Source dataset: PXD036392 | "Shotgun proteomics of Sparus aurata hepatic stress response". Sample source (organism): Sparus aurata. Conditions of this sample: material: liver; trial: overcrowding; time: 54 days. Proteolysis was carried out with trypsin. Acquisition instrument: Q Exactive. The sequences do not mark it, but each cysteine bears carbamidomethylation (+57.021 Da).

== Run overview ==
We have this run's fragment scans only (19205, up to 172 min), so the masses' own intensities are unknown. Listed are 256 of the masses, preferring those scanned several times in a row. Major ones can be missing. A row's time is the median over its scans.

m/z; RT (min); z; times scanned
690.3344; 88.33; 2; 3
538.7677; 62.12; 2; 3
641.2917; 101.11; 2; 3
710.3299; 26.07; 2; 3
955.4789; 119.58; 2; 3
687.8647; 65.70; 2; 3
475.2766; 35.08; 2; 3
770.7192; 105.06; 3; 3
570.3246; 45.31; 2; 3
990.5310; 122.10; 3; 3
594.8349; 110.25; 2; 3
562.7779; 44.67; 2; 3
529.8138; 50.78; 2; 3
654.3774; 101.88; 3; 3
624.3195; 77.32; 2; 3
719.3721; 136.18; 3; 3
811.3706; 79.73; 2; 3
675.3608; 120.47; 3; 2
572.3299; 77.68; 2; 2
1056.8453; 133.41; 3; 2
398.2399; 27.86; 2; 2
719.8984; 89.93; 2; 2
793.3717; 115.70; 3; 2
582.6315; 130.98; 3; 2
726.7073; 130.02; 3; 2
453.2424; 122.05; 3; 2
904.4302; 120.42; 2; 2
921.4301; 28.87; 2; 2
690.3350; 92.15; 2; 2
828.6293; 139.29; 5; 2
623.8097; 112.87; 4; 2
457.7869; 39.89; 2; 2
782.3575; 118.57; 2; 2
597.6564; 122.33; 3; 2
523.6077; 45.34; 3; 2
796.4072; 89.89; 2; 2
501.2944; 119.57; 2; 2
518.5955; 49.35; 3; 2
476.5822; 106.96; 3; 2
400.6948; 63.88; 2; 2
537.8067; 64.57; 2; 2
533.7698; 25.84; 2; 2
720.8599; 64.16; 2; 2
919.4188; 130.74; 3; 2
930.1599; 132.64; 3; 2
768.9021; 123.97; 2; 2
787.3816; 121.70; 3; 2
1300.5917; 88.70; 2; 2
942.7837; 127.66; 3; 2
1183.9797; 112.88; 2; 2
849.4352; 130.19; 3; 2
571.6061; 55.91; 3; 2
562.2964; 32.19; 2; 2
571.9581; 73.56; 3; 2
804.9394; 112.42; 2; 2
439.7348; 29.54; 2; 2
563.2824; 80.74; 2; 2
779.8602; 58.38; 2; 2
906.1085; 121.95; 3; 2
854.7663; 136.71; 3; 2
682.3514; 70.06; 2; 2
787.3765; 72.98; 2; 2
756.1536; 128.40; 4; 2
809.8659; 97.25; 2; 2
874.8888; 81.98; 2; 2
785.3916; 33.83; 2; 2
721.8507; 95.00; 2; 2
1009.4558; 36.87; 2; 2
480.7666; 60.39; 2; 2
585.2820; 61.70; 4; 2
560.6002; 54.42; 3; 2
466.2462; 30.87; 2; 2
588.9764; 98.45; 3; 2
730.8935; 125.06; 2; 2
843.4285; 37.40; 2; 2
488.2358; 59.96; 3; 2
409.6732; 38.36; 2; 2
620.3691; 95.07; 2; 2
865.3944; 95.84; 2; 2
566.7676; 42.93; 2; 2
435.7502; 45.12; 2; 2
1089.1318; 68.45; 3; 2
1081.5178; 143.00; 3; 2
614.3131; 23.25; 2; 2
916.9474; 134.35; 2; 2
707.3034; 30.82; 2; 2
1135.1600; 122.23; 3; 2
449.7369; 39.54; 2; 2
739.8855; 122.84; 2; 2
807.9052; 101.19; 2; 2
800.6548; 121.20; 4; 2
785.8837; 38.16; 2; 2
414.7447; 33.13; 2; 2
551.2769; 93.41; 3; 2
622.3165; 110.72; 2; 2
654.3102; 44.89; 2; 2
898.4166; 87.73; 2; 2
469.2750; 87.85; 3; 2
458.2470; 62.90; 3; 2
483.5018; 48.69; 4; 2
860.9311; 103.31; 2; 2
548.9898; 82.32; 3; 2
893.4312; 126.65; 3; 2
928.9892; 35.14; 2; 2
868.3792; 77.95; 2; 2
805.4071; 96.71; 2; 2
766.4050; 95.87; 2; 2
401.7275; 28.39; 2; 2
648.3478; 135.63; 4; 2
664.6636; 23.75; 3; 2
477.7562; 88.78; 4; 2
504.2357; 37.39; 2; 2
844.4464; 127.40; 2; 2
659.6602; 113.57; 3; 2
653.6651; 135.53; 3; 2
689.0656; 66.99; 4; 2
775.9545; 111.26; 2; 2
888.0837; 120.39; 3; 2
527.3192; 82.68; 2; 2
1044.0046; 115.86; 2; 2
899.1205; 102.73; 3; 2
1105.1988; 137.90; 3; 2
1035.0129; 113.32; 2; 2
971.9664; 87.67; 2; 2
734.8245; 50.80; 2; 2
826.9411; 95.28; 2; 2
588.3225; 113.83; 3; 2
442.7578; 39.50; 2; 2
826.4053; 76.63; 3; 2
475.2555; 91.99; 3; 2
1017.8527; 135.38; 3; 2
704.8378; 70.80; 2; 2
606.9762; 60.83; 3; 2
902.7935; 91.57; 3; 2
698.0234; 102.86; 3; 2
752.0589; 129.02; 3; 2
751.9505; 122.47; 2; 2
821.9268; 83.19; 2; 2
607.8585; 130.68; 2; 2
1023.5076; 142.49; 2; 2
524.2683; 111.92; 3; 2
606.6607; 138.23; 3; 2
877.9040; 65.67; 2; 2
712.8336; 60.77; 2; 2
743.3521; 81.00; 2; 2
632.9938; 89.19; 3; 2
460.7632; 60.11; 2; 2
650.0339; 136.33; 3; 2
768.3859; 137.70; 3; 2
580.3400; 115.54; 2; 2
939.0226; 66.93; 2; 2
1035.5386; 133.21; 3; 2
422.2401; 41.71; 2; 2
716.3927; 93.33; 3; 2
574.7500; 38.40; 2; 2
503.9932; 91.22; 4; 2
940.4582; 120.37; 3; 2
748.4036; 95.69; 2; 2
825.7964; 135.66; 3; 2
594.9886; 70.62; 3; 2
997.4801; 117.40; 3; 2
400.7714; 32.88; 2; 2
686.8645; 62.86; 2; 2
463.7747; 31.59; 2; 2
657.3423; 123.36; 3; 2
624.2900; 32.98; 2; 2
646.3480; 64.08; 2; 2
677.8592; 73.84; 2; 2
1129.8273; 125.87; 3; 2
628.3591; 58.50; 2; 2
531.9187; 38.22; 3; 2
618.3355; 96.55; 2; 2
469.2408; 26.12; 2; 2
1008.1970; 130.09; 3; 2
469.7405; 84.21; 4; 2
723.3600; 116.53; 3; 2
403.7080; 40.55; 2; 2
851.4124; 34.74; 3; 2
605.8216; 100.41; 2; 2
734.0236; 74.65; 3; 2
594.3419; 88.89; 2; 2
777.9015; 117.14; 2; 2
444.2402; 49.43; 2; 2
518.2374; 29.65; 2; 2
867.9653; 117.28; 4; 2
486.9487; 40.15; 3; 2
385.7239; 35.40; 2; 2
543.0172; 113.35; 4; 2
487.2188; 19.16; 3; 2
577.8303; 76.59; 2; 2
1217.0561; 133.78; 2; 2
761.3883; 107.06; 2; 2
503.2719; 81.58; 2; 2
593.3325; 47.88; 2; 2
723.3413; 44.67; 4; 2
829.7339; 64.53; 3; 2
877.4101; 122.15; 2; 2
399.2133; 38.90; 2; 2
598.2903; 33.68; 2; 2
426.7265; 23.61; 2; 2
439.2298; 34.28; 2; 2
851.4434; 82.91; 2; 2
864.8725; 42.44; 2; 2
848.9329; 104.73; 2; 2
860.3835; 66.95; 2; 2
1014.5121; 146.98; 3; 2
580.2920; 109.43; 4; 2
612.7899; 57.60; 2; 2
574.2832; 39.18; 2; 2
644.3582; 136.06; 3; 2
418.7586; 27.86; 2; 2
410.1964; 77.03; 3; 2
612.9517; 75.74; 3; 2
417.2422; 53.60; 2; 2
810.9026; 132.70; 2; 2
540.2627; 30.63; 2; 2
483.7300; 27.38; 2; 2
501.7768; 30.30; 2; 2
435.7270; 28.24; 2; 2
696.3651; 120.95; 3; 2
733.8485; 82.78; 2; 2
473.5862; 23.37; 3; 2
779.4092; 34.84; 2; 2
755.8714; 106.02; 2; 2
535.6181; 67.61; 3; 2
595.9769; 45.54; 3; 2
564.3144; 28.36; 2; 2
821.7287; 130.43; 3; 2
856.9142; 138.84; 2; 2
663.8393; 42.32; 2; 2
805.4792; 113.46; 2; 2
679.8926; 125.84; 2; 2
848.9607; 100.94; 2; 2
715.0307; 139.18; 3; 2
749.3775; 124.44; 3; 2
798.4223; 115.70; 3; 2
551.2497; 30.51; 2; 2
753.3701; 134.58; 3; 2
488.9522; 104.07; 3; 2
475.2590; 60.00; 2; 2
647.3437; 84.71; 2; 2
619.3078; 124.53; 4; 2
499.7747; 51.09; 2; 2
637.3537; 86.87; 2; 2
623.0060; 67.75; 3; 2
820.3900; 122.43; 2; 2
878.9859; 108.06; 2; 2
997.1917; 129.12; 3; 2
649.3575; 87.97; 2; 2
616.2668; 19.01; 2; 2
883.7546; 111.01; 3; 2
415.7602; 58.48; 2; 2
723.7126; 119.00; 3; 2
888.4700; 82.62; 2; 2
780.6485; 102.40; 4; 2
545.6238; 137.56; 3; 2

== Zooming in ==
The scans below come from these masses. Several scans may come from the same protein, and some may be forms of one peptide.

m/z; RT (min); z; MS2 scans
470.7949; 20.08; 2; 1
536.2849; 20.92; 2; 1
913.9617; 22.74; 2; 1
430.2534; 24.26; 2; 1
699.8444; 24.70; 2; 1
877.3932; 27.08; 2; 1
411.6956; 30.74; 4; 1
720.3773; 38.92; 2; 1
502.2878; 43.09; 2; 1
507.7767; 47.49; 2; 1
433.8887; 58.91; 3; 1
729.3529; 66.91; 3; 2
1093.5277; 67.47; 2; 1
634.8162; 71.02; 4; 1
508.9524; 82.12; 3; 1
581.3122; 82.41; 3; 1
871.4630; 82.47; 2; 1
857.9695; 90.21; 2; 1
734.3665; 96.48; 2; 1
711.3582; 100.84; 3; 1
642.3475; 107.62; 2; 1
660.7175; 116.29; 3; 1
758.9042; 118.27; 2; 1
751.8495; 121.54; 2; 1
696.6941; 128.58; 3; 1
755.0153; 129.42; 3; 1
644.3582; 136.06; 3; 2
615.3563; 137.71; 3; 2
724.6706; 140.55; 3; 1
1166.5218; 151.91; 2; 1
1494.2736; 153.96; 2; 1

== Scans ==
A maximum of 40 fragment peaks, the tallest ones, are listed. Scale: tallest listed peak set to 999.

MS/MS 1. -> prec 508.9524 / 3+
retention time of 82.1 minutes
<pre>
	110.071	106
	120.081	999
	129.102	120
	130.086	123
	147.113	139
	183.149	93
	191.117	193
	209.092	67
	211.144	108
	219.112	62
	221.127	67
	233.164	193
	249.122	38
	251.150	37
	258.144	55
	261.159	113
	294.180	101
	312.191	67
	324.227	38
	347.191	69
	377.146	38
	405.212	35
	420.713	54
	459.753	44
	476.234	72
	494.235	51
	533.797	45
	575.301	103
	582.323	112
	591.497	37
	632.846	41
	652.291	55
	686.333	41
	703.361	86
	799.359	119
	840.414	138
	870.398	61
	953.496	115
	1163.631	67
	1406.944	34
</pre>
Fragment ions:
m/z 147.113: y1
m/z 347.191: y3
m/z 476.234: y4
m/z 575.301: y5
m/z 703.361: y6
m/z 840.414: y7
m/z 420.713: y7^2
m/z 953.496: y8
m/z 533.797: y9^2
m/z 1163.631: y10
m/z 582.323: y10^2
m/z 632.846: y11^2
m/z 261.159: b2
m/z 129.102: y1-H2O
m/z 130.086: y1-NH3
m/z 258.144: y2-H2O
m/z 686.333: y6-NH3
m/z 233.164: a2
m/z 183.149: int. PL-CO
m/z 211.144: int. PL
m/z 221.127: int. FT-CO
m/z 249.122: int. FT
m/z 251.150: int. LH
m/z 294.180: int. TPL-H2O
m/z 312.191: int. TPL
m/z 324.227: int. PLL
m/z 494.235: int. HQVE
m/z 110.071: imm. H
m/z 120.081: imm. F
Proposed peptides:
  IFTPLLHQVEAEK (very high, 99%)
Source protein: Glucose-6-phosphate 1-dehydrogenase (G6PD, A0A671XWC8)

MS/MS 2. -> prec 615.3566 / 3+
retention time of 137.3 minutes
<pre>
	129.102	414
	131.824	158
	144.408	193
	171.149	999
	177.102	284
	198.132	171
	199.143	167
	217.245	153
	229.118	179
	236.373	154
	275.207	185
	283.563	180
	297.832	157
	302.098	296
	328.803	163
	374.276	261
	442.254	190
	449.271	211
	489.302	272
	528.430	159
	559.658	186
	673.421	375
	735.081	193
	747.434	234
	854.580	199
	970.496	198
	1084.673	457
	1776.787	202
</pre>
Fragment ions:
m/z 275.207: y2
m/z 374.276: y3
m/z 489.302: y4
m/z 673.421: y6
m/z 1084.673: y10
m/z 199.143: b2
m/z 129.102: y1-H2O
m/z 449.271: y8-NH3^2
m/z 171.149: a2
m/z 229.118: int. ID
m/z 302.098: int. DEG
Proposed peptides:
  VVGFIDEGIQIALDVKK (high, 90%)
Source protein: Serine hydroxymethyltransferase (SHMT2, A0A671VP96)

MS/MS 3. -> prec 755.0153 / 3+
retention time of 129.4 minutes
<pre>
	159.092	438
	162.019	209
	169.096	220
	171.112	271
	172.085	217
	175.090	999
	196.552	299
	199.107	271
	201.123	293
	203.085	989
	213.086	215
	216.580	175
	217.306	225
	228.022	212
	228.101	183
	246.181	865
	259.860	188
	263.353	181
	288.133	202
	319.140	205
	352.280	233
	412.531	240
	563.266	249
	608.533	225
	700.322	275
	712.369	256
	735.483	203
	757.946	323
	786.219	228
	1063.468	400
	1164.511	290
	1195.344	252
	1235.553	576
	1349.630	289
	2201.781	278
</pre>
Fragment ions:
m/z 246.181: y2
m/z 563.266: y5
m/z 700.322: y6
m/z 1063.468: y9
m/z 1164.511: y10
m/z 1235.553: y11
m/z 203.085: b2
m/z 175.090: a2
m/z 169.096: int. AP
m/z 171.112: int. PT-CO
m/z 199.107: int. PT
m/z 288.133: int. TW
m/z 159.092: imm. W
Proposed peptides:
  AMAPTWEQLATSFEHSDDVK (high, 90%)
Source protein: Thioredoxin domain-containing protein 5 (TXNDC5, A0A671VP65)

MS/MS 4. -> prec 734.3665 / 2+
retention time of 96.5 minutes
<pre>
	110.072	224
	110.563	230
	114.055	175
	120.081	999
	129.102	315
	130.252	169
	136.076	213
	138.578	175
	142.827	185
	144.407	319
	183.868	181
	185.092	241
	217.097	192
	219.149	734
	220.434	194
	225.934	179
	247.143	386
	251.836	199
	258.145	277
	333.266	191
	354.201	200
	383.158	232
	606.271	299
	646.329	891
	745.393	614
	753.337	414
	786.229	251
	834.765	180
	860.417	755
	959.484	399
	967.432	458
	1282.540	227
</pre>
Fragment ions:
m/z 646.329: y7
m/z 745.393: y8
m/z 860.417: y9
m/z 959.484: y10
m/z 247.143: b2
m/z 219.149: a2
m/z 120.081: imm. F
Proposed peptides:
  VFFDVDVGGQTAGR (high, 90%)
Source protein: Peptidyl-prolyl cis-trans isomerase D (PPID, A0A671VPQ7)

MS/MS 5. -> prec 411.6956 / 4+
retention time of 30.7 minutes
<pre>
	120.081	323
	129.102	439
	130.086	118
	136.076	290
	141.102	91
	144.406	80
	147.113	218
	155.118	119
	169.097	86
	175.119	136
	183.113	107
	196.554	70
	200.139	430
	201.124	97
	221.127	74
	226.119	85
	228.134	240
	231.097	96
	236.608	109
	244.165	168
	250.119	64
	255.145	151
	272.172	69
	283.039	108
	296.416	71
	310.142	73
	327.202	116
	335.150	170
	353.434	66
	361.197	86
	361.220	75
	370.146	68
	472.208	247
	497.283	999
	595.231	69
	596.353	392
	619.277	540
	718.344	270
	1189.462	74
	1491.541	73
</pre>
Fragment ions:
m/z 175.119: y1
m/z 335.150: y2
m/z 472.208: y3
m/z 236.608: y3^2
m/z 619.277: y4
m/z 310.142: y4^2
m/z 718.344: y5
m/z 169.097: b2
m/z 226.119: b3
m/z 141.102: a2
m/z 327.202: int. NIV
m/z 120.081: imm. F
Proposed peptides:
  APGKDDDNIVFHCR (very high, 99%)
Source protein: Thiosulfate:glutathione sulfurtransferase-like (si:ch211-161h7.8, A0A671W8U0)

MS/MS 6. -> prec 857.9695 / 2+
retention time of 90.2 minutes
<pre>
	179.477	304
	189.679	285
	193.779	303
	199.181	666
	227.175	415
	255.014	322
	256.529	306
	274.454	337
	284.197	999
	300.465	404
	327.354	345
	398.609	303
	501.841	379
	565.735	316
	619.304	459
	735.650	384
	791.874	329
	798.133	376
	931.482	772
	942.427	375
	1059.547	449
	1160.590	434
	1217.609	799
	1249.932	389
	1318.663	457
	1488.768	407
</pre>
Fragment ions:
m/z 619.304: y5
m/z 931.482: y8
m/z 1059.547: y9
m/z 1160.590: y10
m/z 1217.609: y11
m/z 1318.663: y12
m/z 1488.768: y14
m/z 227.175: b2
m/z 284.197: b3
m/z 199.181: a2
Proposed peptides:
  LIGLTGTQAQIEEVSR (very high, 99%)
Source protein: Putative SCO1 protein (SCO1, A0A0F6MX62)

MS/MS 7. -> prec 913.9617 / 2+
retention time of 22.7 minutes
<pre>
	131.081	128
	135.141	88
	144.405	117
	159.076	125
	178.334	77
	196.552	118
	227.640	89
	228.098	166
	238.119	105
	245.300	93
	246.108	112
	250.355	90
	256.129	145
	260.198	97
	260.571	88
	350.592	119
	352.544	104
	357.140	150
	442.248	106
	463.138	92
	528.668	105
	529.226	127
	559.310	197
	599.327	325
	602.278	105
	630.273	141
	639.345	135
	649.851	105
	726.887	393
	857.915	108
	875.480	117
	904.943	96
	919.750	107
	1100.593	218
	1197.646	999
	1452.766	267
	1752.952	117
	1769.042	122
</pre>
Fragment ions:
m/z 260.198: y2
m/z 559.310: y5
m/z 875.480: y8
m/z 1100.593: y10
m/z 1197.646: y11
m/z 599.327: y11^2
m/z 649.851: y12^2
m/z 1452.766: y14
m/z 726.887: y14^2
m/z 159.076: b2
m/z 246.108: b3
m/z 529.226: b6
m/z 630.273: b7
m/z 228.098: b3-H2O
m/z 357.140: b4-H2O
m/z 131.081: a2
m/z 602.278: a7
m/z 238.119: int. PGT-H2O
m/z 256.129: int. PGT
m/z 639.345: int. PPQTSK
Proposed peptides:
  SASEPGTPPQTSKPSDLK (very high, 99%)
Source protein: Y-box binding protein 2 (YBX2, A0A671W9V7)

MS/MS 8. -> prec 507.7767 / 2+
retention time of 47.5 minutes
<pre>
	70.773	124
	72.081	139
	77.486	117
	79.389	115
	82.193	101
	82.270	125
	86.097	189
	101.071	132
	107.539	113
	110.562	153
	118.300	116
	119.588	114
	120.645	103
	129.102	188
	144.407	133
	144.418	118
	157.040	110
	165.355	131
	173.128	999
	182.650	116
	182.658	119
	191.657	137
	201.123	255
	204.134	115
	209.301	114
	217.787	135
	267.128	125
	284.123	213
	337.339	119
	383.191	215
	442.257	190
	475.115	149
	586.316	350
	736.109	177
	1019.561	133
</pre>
Fragment ions:
m/z 204.134: y2
m/z 586.316: y6
m/z 201.123: b2
m/z 129.102: y1-H2O
m/z 173.128: a2
m/z 284.123: int. PGE
m/z 383.191: int. DLPG
m/z 72.081: imm. V
m/z 86.097: imm. L/I
Proposed peptides:
  TVDLPGEVGK (high, 90%)
Source protein: C-1-tetrahydrofolate synthase, cytoplasmic (MTHFD1, A0A671XDP2)

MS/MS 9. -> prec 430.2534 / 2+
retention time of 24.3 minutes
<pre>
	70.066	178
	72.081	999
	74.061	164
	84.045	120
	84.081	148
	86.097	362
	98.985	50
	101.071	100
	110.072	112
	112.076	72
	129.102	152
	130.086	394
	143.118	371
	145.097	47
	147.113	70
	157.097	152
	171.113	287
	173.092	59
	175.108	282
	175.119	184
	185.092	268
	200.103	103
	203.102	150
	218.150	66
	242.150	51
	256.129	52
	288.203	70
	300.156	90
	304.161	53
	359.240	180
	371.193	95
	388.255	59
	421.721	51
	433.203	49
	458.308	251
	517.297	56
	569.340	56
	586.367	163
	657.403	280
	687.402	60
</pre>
Fragment ions:
m/z 175.119: y1
m/z 288.203: y2
m/z 359.240: y3
m/z 458.308: y4
m/z 586.367: y5
m/z 657.403: y6
m/z 203.102: b2
m/z 569.340: y5-NH3
m/z 185.092: b2-H2O
m/z 256.129: b3-H2O
m/z 74.061: a1
m/z 175.108: a2
m/z 143.118: int. VA-CO
m/z 145.097: int. TA-CO
m/z 171.113: int. VA
m/z 173.092: int. TA
m/z 200.103: int. AQ
m/z 72.081: imm. V
m/z 84.045: imm. Q-NH3
m/z 86.097: imm. L/I
m/z 101.071: imm. Q
Proposed peptides:
  TTAQVALR (very high, 99%)
Source protein: NADP-dependent oxidoreductase domain-containing protein (LOC115595426, A0A671V8K8)

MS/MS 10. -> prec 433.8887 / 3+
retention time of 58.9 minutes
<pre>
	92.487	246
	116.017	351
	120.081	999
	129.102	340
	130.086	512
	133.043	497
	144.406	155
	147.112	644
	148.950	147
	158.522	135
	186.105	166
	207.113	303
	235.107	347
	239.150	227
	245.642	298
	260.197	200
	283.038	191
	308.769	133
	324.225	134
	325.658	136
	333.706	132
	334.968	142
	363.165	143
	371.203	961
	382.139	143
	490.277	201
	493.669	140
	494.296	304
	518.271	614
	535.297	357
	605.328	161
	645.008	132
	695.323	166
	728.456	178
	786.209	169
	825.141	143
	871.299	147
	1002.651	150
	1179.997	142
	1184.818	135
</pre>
Fragment ions:
m/z 147.112: y1
m/z 260.197: y2
m/z 494.296: y4
m/z 371.203: b3
m/z 186.105: b3^2
m/z 518.271: b4
m/z 129.102: y1-H2O
m/z 130.086: y1-NH3
m/z 605.328: y5-NH3
m/z 239.150: b2-NH3
m/z 120.081: b2-NH3^2
m/z 490.277: a4
m/z 207.113: int. SF-CO
m/z 235.107: int. SF
m/z 363.165: int. QSF
m/z 133.043: imm. C(cam)
Proposed peptides:
  VRDFCQSFLK (very high, 99%)
Source protein: Endoplasmic reticulum resident protein 27 (erp27, A0A671YHN1)

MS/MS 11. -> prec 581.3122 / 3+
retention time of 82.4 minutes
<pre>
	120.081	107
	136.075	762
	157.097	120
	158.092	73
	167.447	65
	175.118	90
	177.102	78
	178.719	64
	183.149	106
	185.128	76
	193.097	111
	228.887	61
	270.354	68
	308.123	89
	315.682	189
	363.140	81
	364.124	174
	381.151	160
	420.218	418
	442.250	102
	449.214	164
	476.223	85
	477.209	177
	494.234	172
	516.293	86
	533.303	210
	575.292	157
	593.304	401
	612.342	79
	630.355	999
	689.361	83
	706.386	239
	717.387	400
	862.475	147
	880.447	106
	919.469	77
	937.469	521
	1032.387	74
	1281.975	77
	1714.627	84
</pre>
Fragment ions:
m/z 175.118: y1
m/z 420.218: y4
m/z 533.303: y5
m/z 630.355: y6
m/z 315.682: y6^2
m/z 717.387: y7
m/z 880.447: y8
m/z 937.469: y9
m/z 381.151: b3
m/z 494.234: b4
m/z 593.304: b5
m/z 706.386: b6
m/z 862.475: b8
m/z 158.092: y1-NH3
m/z 612.342: y6-H2O
m/z 919.469: y9-H2O
m/z 363.140: b3-H2O
m/z 364.124: b3-NH3
m/z 476.223: b4-H2O
m/z 477.209: b4-NH3
m/z 575.292: b5-H2O
m/z 689.361: b6-NH3
m/z 157.097: int. VG
m/z 308.123: int. GYS
m/z 136.075: imm. Y
Proposed peptides:
  QHDIVIVGYSPLGTSR (very high, 99%)
Source protein: NADP-dependent oxidoreductase domain-containing protein (LOC115595426, A0A671V8K8)

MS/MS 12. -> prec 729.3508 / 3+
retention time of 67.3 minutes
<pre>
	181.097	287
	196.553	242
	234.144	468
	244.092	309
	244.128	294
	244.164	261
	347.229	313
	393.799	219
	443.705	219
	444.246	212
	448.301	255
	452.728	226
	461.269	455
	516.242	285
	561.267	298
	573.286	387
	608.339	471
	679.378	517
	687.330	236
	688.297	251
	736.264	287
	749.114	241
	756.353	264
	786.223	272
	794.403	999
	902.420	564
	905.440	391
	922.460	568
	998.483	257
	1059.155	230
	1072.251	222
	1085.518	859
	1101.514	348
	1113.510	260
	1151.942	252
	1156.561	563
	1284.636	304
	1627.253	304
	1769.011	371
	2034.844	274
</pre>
Fragment ions:
m/z 234.144: y2
m/z 347.229: y3
m/z 461.269: y4
m/z 608.339: y5
m/z 679.378: y6
m/z 794.403: y7
m/z 922.460: y8
m/z 1085.518: y9
m/z 1156.561: y10
m/z 244.128: b2
m/z 444.246: b4
m/z 573.286: b5
m/z 687.330: b6
m/z 902.420: b8
m/z 1101.514: b10
m/z 905.440: y8-NH3
m/z 452.728: y8-H2O^2
m/z 756.353: b7-H2O
m/z 244.092: int. EN
Proposed peptides:
  KDTVENSQQAYQDAFNISK (very high, 99%)
Source protein: Tyrosine 3-monooxygenase/tryptophan 5-monooxygenase activation protein beta (YWHAB, A0A671UQC4)

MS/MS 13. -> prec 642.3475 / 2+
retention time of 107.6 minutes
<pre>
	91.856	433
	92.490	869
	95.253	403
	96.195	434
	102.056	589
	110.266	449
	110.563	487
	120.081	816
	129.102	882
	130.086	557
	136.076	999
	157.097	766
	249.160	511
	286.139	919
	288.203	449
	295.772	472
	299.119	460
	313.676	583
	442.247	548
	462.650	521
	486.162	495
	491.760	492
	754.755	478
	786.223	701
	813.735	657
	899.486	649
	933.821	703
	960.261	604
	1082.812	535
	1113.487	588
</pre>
Fragment ions:
m/z 899.486: y7
m/z 157.097: b2
m/z 286.139: b3
m/z 130.086: y1-NH3
m/z 129.102: a2
m/z 102.056: imm. E
m/z 120.081: imm. F
m/z 136.076: imm. Y
Proposed peptides:
  VGEVTYVELFK (moderate, 70%)
  anything else (very low, 30%)
Source protein: Myelin expression factor 2 (MYEF2, A0A671XXY5), if the peptide is right

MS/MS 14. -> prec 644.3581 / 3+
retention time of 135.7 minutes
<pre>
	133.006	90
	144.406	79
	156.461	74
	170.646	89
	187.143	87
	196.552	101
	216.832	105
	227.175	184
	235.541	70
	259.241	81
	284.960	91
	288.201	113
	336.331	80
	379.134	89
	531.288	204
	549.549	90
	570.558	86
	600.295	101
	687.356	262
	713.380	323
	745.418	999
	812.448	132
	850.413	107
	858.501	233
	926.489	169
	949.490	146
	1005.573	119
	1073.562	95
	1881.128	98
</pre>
Fragment ions:
m/z 288.201: y2
m/z 531.288: y4
m/z 745.418: y6
m/z 858.501: y7
m/z 1005.573: y8
m/z 600.295: b6
m/z 713.380: b7
m/z 812.448: b8
m/z 926.489: b9
m/z 1073.562: b10
Proposed peptides:
  KLDADGLVNFITINEIR (very high, 99%)
Source protein: Endoplasmic reticulum resident protein 27 (erp27, A0A671YHN1)

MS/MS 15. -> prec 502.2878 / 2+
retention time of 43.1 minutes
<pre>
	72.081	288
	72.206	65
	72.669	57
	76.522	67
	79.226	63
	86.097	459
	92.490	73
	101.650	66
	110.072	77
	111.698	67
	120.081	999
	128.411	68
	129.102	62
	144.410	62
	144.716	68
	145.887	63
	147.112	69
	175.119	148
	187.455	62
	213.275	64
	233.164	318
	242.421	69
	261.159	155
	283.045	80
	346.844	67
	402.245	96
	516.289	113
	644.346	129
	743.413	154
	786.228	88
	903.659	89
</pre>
Fragment ions:
m/z 175.119: y1
m/z 402.245: y3
m/z 516.289: y4
m/z 644.346: y5
m/z 743.413: y6
m/z 261.159: b2
m/z 233.164: a2
m/z 72.081: imm. V
m/z 86.097: imm. L/I
m/z 120.081: imm. F
Proposed peptides:
  FLVQNVQR (very high, 99%)
Source protein: Isoleucine--tRNA ligase, cytoplasmic (IARS1, A0A671U5C9)

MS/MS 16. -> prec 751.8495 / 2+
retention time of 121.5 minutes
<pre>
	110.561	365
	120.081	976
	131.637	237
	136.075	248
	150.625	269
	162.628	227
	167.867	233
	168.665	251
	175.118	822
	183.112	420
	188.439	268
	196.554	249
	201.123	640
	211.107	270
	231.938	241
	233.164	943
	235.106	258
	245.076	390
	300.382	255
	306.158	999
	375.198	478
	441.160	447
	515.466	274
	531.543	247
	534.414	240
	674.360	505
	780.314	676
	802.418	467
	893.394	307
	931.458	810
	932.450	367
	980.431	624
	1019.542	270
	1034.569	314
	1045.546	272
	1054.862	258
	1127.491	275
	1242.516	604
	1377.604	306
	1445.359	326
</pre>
Fragment ions:
m/z 175.118: y1
m/z 306.158: y2
m/z 780.314: y6
m/z 893.394: y7
m/z 980.431: y8
m/z 1127.491: y9
m/z 1242.516: y10
m/z 233.164: a2
m/z 120.081: imm. F
Proposed peptides:
  IFDFSLTEEDMR (high, 90%)
Source protein: alcohol dehydrogenase (NADP(+)) (zgc:56622, A0A671UPM2)

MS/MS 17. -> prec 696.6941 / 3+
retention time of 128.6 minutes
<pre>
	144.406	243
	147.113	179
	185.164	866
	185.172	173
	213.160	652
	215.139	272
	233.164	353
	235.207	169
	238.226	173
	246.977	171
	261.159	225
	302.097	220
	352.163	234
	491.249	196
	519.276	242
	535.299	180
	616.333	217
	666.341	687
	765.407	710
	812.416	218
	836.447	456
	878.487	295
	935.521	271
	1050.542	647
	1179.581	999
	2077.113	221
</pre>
Fragment ions:
m/z 147.113: y1
m/z 519.276: y5
m/z 666.341: y6
m/z 836.447: y8
m/z 935.521: y9
m/z 261.159: b2
m/z 491.249: b4
m/z 233.164: a2
Proposed peptides:
  FITEYSQVNAVGLFGSEVK (high, 90%)
Source protein: Endoplasmic reticulum resident protein 27 (erp27, A0A671YHN1)

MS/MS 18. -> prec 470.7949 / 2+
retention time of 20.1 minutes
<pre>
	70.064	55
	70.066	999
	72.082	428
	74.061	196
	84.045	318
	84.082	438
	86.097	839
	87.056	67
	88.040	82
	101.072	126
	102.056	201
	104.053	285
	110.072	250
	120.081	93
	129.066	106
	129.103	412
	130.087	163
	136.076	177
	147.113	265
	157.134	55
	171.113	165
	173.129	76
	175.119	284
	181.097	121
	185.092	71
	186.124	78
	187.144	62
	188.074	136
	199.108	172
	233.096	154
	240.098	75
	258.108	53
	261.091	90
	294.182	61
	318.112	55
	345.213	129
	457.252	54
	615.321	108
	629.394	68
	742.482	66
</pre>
Fragment ions:
m/z 147.113: y1
m/z 629.394: y6
m/z 742.482: y7
m/z 199.108: b2
m/z 129.103: y1-H2O
m/z 130.087: y1-NH3
m/z 181.097: b2-H2O
m/z 294.182: b3-H2O
m/z 74.061: a1
m/z 171.113: a2
m/z 70.066: imm. P
m/z 72.082: imm. V
m/z 84.082: imm. K-NH3
m/z 86.097: imm. L/I
m/z 87.056: imm. N
Proposed peptides:
  TPIVIVGNK (high, 90%)
Source protein: small monomeric GTPase (si:dkeyp-59c12.1, A0A671X6L1)

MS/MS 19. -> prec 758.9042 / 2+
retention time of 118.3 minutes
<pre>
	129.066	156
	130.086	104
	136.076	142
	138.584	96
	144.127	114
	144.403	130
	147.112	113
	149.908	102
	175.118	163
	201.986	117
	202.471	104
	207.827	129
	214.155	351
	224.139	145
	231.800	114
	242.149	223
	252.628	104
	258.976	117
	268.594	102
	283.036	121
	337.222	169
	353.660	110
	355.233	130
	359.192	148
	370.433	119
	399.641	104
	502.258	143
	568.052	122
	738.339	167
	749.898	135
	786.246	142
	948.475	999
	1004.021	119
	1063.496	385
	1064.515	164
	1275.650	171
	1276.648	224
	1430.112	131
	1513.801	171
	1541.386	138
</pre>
Fragment ions:
m/z 175.118: y1
m/z 738.339: y6
m/z 948.475: y8
m/z 1063.496: y9
m/z 1275.650: y11
m/z 242.149: b2
m/z 355.233: b3
m/z 224.139: b2-H2O
m/z 337.222: b3-H2O
m/z 214.155: a2
m/z 749.898: p-H2O^2
m/z 1276.648: y11 13C
Proposed peptides:
  QIIVDPLAFSEER (very high, 99%)
Source protein: Catenin alpha-1 (ctnna1, A0A671TZE5)

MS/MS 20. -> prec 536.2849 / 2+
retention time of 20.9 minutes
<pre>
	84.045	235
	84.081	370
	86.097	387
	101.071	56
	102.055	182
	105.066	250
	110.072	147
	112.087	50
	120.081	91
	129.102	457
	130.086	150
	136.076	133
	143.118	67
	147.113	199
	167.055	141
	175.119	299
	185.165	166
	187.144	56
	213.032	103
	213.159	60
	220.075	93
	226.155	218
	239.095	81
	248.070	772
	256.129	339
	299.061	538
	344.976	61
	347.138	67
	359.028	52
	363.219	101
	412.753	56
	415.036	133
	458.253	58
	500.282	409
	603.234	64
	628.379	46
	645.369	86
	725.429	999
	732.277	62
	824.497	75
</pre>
Fragment ions:
m/z 175.119: y1
m/z 500.282: y4
m/z 628.379: y5
m/z 725.429: y6
m/z 363.219: y6^2
m/z 824.497: y7
m/z 412.753: y7^2
m/z 248.070: b2
m/z 347.138: b3
m/z 220.075: a2
m/z 226.155: int. PK
m/z 84.081: imm. K-NH3
m/z 86.097: imm. L/I
m/z 112.087: imm. R-NH3
Proposed peptides:
  SCVPKPIDR (very high, 99%)
Source protein: C-1-tetrahydrofolate synthase, cytoplasmic (MTHFD1, A0A671XDP2)

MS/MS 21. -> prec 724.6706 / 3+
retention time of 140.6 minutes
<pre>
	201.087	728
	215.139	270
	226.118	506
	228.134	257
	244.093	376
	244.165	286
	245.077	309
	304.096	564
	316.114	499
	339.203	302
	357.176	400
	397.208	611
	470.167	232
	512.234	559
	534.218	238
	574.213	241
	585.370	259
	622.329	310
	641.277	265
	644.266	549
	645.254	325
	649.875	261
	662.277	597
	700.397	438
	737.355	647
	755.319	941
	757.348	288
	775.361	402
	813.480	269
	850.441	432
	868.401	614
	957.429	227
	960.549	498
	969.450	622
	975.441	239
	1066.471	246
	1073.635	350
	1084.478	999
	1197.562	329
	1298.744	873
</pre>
Fragment ions:
m/z 397.208: y3
m/z 512.234: y4
m/z 641.277: y5
m/z 755.319: y6
m/z 868.401: y7
m/z 969.450: y8
m/z 1084.478: y9
m/z 1197.562: y10
m/z 662.277: b6
m/z 775.361: b7
m/z 975.441: b9
m/z 1066.471: y9-H2O
m/z 574.213: b5-NH3
m/z 644.266: b6-H2O
m/z 645.254: b6-NH3
m/z 757.348: b7-H2O
m/z 957.429: b9-H2O
m/z 201.087: int. EA
m/z 215.139: int. TL
m/z 228.134: int. LN
m/z 244.093: int. NE
m/z 245.077: int. DE
m/z 316.114: int. DEA
m/z 357.176: int. LNE
Proposed peptides:
  QAFDEAIAELDTLNEDSYK (very high, 99%)
Source protein: Tyrosine 3-monooxygenase/tryptophan 5-monooxygenase activation protein beta (YWHAB, A0A671UQC4)

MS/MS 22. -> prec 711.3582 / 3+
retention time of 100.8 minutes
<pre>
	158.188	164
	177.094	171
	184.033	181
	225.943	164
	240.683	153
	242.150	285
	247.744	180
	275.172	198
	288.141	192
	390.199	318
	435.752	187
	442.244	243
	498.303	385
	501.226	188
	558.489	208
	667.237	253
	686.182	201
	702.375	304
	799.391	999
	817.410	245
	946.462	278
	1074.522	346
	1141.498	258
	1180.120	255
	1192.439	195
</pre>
Fragment ions:
m/z 275.172: y2
m/z 390.199: y3
m/z 702.375: y6
m/z 817.410: y7
m/z 498.303: b4
m/z 799.391: b7
m/z 946.462: b8
m/z 1074.522: b9
m/z 501.226: y4-NH3
m/z 242.150: int. QL
Proposed peptides:
  RLLDGEDFQLQDALQDQK (high, 90%)
Source protein: Keratin 18a, tandem duplicate 1 (LOC115585319, A0A671U6B7) (or a close relative)

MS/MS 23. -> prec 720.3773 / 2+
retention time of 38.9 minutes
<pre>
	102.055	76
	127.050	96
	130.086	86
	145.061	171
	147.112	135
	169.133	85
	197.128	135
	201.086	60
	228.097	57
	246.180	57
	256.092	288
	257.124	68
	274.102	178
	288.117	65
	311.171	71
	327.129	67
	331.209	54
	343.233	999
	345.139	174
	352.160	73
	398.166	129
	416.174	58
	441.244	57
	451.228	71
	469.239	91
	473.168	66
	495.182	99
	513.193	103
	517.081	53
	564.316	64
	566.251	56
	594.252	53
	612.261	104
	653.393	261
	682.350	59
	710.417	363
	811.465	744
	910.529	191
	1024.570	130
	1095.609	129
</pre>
Fragment ions:
m/z 147.112: y1
m/z 246.180: y2
m/z 343.233: y3
m/z 653.393: y7
m/z 710.417: y8
m/z 811.465: y9
m/z 910.529: y10
m/z 1024.570: y11
m/z 1095.609: y12
m/z 145.061: b2
m/z 274.102: b3
m/z 345.139: b4
m/z 416.174: b5
m/z 130.086: y1-NH3
m/z 127.050: b2-H2O
m/z 256.092: b3-H2O
m/z 327.129: b4-H2O
m/z 398.166: b5-H2O
m/z 513.193: b6-NH3
m/z 612.261: b7-NH3
m/z 169.133: int. VP-CO
m/z 197.128: int. VP
m/z 201.086: int. EA
m/z 257.124: int. AAN
m/z 288.117: int. SEA
m/z 311.171: int. PGGV
m/z 102.055: imm. E
Proposed peptides:
  GSEAANVTGPGGVPVK (very high, 99%)
Source protein: Y-box binding protein 2 (YBX2, A0A671W9V7)

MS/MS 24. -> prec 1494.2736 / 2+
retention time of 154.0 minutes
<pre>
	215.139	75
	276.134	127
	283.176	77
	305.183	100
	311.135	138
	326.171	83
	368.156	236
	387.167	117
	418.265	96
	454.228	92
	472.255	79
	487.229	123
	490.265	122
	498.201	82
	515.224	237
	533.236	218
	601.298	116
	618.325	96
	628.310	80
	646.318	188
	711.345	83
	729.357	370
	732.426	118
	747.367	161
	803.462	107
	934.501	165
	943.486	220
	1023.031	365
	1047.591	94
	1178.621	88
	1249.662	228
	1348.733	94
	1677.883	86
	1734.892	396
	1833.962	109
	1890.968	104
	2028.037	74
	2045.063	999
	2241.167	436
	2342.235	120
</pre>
Fragment ions:
m/z 305.183: y3
m/z 418.265: y4
m/z 732.426: y7
m/z 803.462: y8
m/z 934.501: y9
m/z 1047.591: y10
m/z 1178.621: y11
m/z 1249.662: y12
m/z 1348.733: y13
m/z 1677.883: y16
m/z 1734.892: y17
m/z 1833.962: y18
m/z 1890.968: y19
m/z 2045.063: y21
m/z 1023.031: y21^2
m/z 2241.167: y23
m/z 2342.235: y24
m/z 533.236: b5
m/z 646.318: b6
m/z 747.367: b7
m/z 943.486: b9
m/z 2028.037: y21-NH3
m/z 311.135: b3-H2O
m/z 368.156: b4-H2O
m/z 515.224: b5-H2O
m/z 628.310: b6-H2O
m/z 729.357: b7-H2O
m/z 618.325: a6
m/z 215.139: int. IT
m/z 276.134: int. AGF
m/z 387.167: int. GPMT
Proposed peptides:
  EQAGFITPVPGGVGPMTVAMLMANTVLSAK (very high, 99%)
Source protein: C-1-tetrahydrofolate synthase, cytoplasmic (MTHFD1, A0A671XDP2)

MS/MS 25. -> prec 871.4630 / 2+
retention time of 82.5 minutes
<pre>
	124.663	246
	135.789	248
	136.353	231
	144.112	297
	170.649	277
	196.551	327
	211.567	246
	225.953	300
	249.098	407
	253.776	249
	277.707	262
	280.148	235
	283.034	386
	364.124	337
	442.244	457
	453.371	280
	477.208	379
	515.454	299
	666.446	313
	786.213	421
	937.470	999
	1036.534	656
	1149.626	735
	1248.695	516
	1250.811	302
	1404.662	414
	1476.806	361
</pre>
Fragment ions:
m/z 937.470: y9
m/z 1036.534: y10
m/z 1149.626: y11
m/z 1248.695: y12
m/z 1476.806: y14
m/z 249.098: b2-NH3
m/z 364.124: b3-NH3
m/z 477.208: b4-NH3
Proposed peptides:
  QHDIVIVGYSPLGTSR (high, 90%)
Source protein: NADP-dependent oxidoreductase domain-containing protein (LOC115595426, A0A671V8K8)

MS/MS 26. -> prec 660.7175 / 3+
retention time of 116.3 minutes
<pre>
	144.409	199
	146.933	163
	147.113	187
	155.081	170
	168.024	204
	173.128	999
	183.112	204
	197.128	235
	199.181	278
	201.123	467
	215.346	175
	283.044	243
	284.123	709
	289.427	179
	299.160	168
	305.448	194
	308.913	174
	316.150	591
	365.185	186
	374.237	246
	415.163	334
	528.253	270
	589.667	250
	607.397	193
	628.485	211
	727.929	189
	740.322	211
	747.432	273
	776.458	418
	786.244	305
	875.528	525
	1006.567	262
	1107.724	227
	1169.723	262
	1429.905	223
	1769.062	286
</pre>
Fragment ions:
m/z 147.113: y1
m/z 374.237: y4
m/z 1169.723: y12
m/z 727.929: y15^2
m/z 776.458: y16^2
m/z 201.123: b2
m/z 316.150: b3
m/z 183.112: b2-H2O
m/z 173.128: a2
m/z 284.123: int. PGE
Proposed peptides:
  TVDLPGEVGKADILVVGIGK (high, 90%)
Source protein: C-1-tetrahydrofolate synthase, cytoplasmic (MTHFD1, A0A671XDP2)

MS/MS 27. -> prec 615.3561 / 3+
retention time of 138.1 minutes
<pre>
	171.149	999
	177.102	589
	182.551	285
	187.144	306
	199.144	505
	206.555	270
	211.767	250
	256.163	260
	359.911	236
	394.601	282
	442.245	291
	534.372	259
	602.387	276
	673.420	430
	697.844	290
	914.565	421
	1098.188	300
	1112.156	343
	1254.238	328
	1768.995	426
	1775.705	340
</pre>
Fragment ions:
m/z 602.387: y5
m/z 673.420: y6
m/z 914.565: y8
m/z 199.144: b2
m/z 256.163: b3
m/z 171.149: a2
Proposed peptides:
  VVGFIDEGIQIALDVKK (high, 90%)
Source protein: Serine hydroxymethyltransferase (SHMT2, A0A671VP96)

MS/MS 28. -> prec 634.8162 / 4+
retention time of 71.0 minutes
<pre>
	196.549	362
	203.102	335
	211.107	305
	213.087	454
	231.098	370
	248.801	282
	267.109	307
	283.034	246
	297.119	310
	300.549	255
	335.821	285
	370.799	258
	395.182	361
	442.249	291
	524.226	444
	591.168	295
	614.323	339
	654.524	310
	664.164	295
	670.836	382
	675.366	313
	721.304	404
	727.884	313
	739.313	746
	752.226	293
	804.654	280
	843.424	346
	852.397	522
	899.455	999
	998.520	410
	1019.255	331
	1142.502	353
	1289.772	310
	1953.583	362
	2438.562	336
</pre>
Fragment ions:
m/z 675.366: y6
m/z 899.455: y8
m/z 998.520: y9
m/z 614.323: y11^2
m/z 727.884: y13^2
m/z 395.182: b3
m/z 524.226: b4
m/z 739.313: b6
m/z 852.397: b7
m/z 721.304: b6-H2O
Proposed peptides:
  AWHESQITEVQTQVSHNTEALK (high, 90%)
Source protein: Keratin 18a, tandem duplicate 1 (LOC115585319, A0A671U6B7) (or a close relative)

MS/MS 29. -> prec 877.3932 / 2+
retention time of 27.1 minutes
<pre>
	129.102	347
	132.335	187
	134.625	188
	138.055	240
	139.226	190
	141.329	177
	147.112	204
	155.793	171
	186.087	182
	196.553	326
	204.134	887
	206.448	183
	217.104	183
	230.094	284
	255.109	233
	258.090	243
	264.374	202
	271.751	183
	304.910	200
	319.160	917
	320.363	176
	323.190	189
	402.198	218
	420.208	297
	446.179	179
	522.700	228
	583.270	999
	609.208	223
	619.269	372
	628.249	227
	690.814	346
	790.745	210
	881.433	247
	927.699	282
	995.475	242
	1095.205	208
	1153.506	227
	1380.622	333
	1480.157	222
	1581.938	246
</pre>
Fragment ions:
m/z 147.112: y1
m/z 204.134: y2
m/z 319.160: y3
m/z 420.208: y4
m/z 583.270: y5
m/z 881.433: y9
m/z 995.475: y10
m/z 1380.622: y13
m/z 690.814: y13^2
m/z 186.087: b2
m/z 129.102: y1-H2O
m/z 402.198: y4-H2O
m/z 255.109: b3-H2O
m/z 1153.506: b12-H2O
m/z 230.094: int. PC-CO
m/z 258.090: int. PC
m/z 628.249: int. PCQNGA
Proposed peptides:
  QGSTPCQNGAAVYTN(deam)GK (very high, 99%)
Source protein: Elongation of very long chain fatty acids protein 1 (ELOVL1, A0A671V0V5)

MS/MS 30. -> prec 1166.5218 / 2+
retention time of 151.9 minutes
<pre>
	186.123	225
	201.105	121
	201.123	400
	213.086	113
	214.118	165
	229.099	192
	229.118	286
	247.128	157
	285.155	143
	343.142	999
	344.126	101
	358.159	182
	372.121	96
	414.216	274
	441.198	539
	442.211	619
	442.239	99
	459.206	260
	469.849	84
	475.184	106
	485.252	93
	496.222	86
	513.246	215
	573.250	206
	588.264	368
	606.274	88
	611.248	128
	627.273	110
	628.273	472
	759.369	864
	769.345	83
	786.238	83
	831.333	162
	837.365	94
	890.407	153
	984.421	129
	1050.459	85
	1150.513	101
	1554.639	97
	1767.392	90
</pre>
Fragment ions:
m/z 606.274: y5
m/z 769.345: y6
m/z 1150.513: y9
m/z 358.159: b3
m/z 588.264: y5-H2O
Proposed peptides:
  EDLHPSFQEVSFFYSEENK (low, 60%)
  anything else (low, 40%)
Source protein: Tyrosine-protein kinase receptor (INSR, A0A671YWV3), if the peptide is right

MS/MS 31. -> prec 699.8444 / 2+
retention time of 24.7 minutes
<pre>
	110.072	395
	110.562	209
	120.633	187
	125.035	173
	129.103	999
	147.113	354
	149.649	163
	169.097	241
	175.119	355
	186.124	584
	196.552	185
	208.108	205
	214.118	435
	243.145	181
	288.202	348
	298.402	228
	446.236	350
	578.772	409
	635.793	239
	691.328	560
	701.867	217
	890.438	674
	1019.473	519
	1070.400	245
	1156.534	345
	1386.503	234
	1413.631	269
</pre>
Fragment ions:
m/z 175.119: y1
m/z 288.202: y2
m/z 890.438: y7
m/z 1019.473: y8
m/z 1156.534: y9
m/z 578.772: y9^2
m/z 635.793: y10^2
m/z 243.145: b2
m/z 691.328: p-NH3^2
m/z 110.072: imm. H
Proposed peptides:
  KNHENEVMELR (very high, 99%)
Source protein: Keratin 18a, tandem duplicate 1 (LOC115585319, A0A671U6B7) (or a close relative)

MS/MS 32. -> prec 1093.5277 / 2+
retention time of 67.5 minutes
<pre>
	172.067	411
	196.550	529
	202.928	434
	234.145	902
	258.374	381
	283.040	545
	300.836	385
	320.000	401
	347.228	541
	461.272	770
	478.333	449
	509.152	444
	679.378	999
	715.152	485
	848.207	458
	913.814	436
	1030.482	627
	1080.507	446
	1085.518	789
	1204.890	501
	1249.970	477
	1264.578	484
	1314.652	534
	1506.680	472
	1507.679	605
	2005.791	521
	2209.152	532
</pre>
Same neutral mass as scan 12, in a different charge state and at about the same time. Shared peaks include that scan's y2, y3, y4, y6 and y9.
Fragment ions:
m/z 234.145: y2
m/z 347.228: y3
m/z 461.272: y4
m/z 679.378: y6
m/z 1085.518: y9
m/z 1030.482: b9
m/z 1264.578: b11
m/z 1507.679: b13
Proposed peptides:
  KDTVENSQQAYQDAFNISK (high, 90%)
Source protein: Tyrosine 3-monooxygenase/tryptophan 5-monooxygenase activation protein beta (YWHAB, A0A671UQC4)

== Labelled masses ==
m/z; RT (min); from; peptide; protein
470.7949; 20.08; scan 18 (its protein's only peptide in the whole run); TPIVIVGNK; si:dkeyp-59c12.1 (rests on one peptide)
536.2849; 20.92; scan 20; SCVPKPIDR; MTHFD1
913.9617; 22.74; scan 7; SASEPGTPPQTSKPSDLK; YBX2
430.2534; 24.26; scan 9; TTAQVALR; NADP-dependent oxidoreductase domain-containing protein (A0A671V8K8)
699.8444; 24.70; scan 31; KNHENEVMELR; Keratin 18a, tandem duplicate 1 (A0A671U6B7) (or a close relative)
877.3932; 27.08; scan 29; QGSTPCQNGAAVYTN(deam)GK; ELOVL1
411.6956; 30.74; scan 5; APGKDDDNIVFHCR; si:ch211-161h7.8
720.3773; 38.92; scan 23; GSEAANVTGPGGVPVK; YBX2
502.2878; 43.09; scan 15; FLVQNVQR; IARS1
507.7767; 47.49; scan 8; TVDLPGEVGK; MTHFD1
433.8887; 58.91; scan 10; VRDFCQSFLK; erp27
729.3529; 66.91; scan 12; KDTVENSQQAYQDAFNISK; YWHAB
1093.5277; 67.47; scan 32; KDTVENSQQAYQDAFNISK; YWHAB
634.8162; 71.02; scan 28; AWHESQITEVQTQVSHNTEALK; Keratin 18a, tandem duplicate 1 (A0A671U6B7) (or a close relative)
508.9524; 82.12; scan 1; IFTPLLHQVEAEK; G6PD
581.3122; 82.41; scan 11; QHDIVIVGYSPLGTSR; NADP-dependent oxidoreductase domain-containing protein (A0A671V8K8)
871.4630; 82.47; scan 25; QHDIVIVGYSPLGTSR; NADP-dependent oxidoreductase domain-containing protein (A0A671V8K8)
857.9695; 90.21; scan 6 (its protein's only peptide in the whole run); LIGLTGTQAQIEEVSR; SCO1 (rests on one peptide)
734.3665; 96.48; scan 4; VFFDVDVGGQTAGR; PPID
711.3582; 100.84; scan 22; RLLDGEDFQLQDALQDQK; Keratin 18a, tandem duplicate 1 (A0A671U6B7) (or a close relative)
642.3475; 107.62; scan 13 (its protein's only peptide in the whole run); VGEVTYVELFK (uncertain); MYEF2, if the peptide is right (rests on one peptide)
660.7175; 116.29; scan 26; TVDLPGEVGKADILVVGIGK; MTHFD1
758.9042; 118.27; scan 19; QIIVDPLAFSEER; ctnna1
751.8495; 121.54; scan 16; IFDFSLTEEDMR; alcohol dehydrogenase (NADP(+)) (A0A671UPM2)
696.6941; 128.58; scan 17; FITEYSQVNAVGLFGSEVK; erp27
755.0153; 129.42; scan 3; AMAPTWEQLATSFEHSDDVK; TXNDC5
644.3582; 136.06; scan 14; KLDADGLVNFITINEIR; erp27
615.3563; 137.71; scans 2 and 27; VVGFIDEGIQIALDVKK; SHMT2
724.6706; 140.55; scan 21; QAFDEAIAELDTLNEDSYK; YWHAB
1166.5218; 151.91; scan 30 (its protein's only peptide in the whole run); EDLHPSFQEVSFFYSEENK (uncertain); INSR, if the peptide is right (rests on one peptide)
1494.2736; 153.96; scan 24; EQAGFITPVPGGVGPMTVAMLMANTVLSAK; MTHFD1

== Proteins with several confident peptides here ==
- Scans 7 and 23: 2 peptides of Y-box binding protein 2 (YBX2, A0A671W9V7). These scans cover residues 107-122 and 290-307 of its 340 residues.
- Scans 8, 20, 24 and 26: 4 peptides of C-1-tetrahydrofolate synthase, cytoplasmic (MTHFD1, A0A671XDP2). These scans cover residues 198-217, 262-291 and 324-332 of its 934 residues.
- Scans 9, 11 and 25: 2 peptides of NADP-dependent oxidoreductase domain-containing protein (LOC115595426, A0A671V8K8). These scans cover residues 211-226 and 254-261 of its 328 residues.
- Scans 10, 14 and 17: 3 peptides of Endoplasmic reticulum resident protein 27 (erp27, A0A671YHN1). These scans cover residues 109-144 and 228-237 of its 254 residues.
- Scans 12, 21 and 32: 2 peptides of Tyrosine 3-monooxygenase/tryptophan 5-monooxygenase activation protein beta (YWHAB, A0A671UQC4). These scans cover residues 139-157 and 194-212 of its 244 residues.
- Scans 22, 28 and 31: 3 peptides of Keratin 18a, tandem duplicate 1 (LOC115585319, A0A671U6B7). These scans cover residues 216-226, 270-291 and 383-400 of its 427 residues.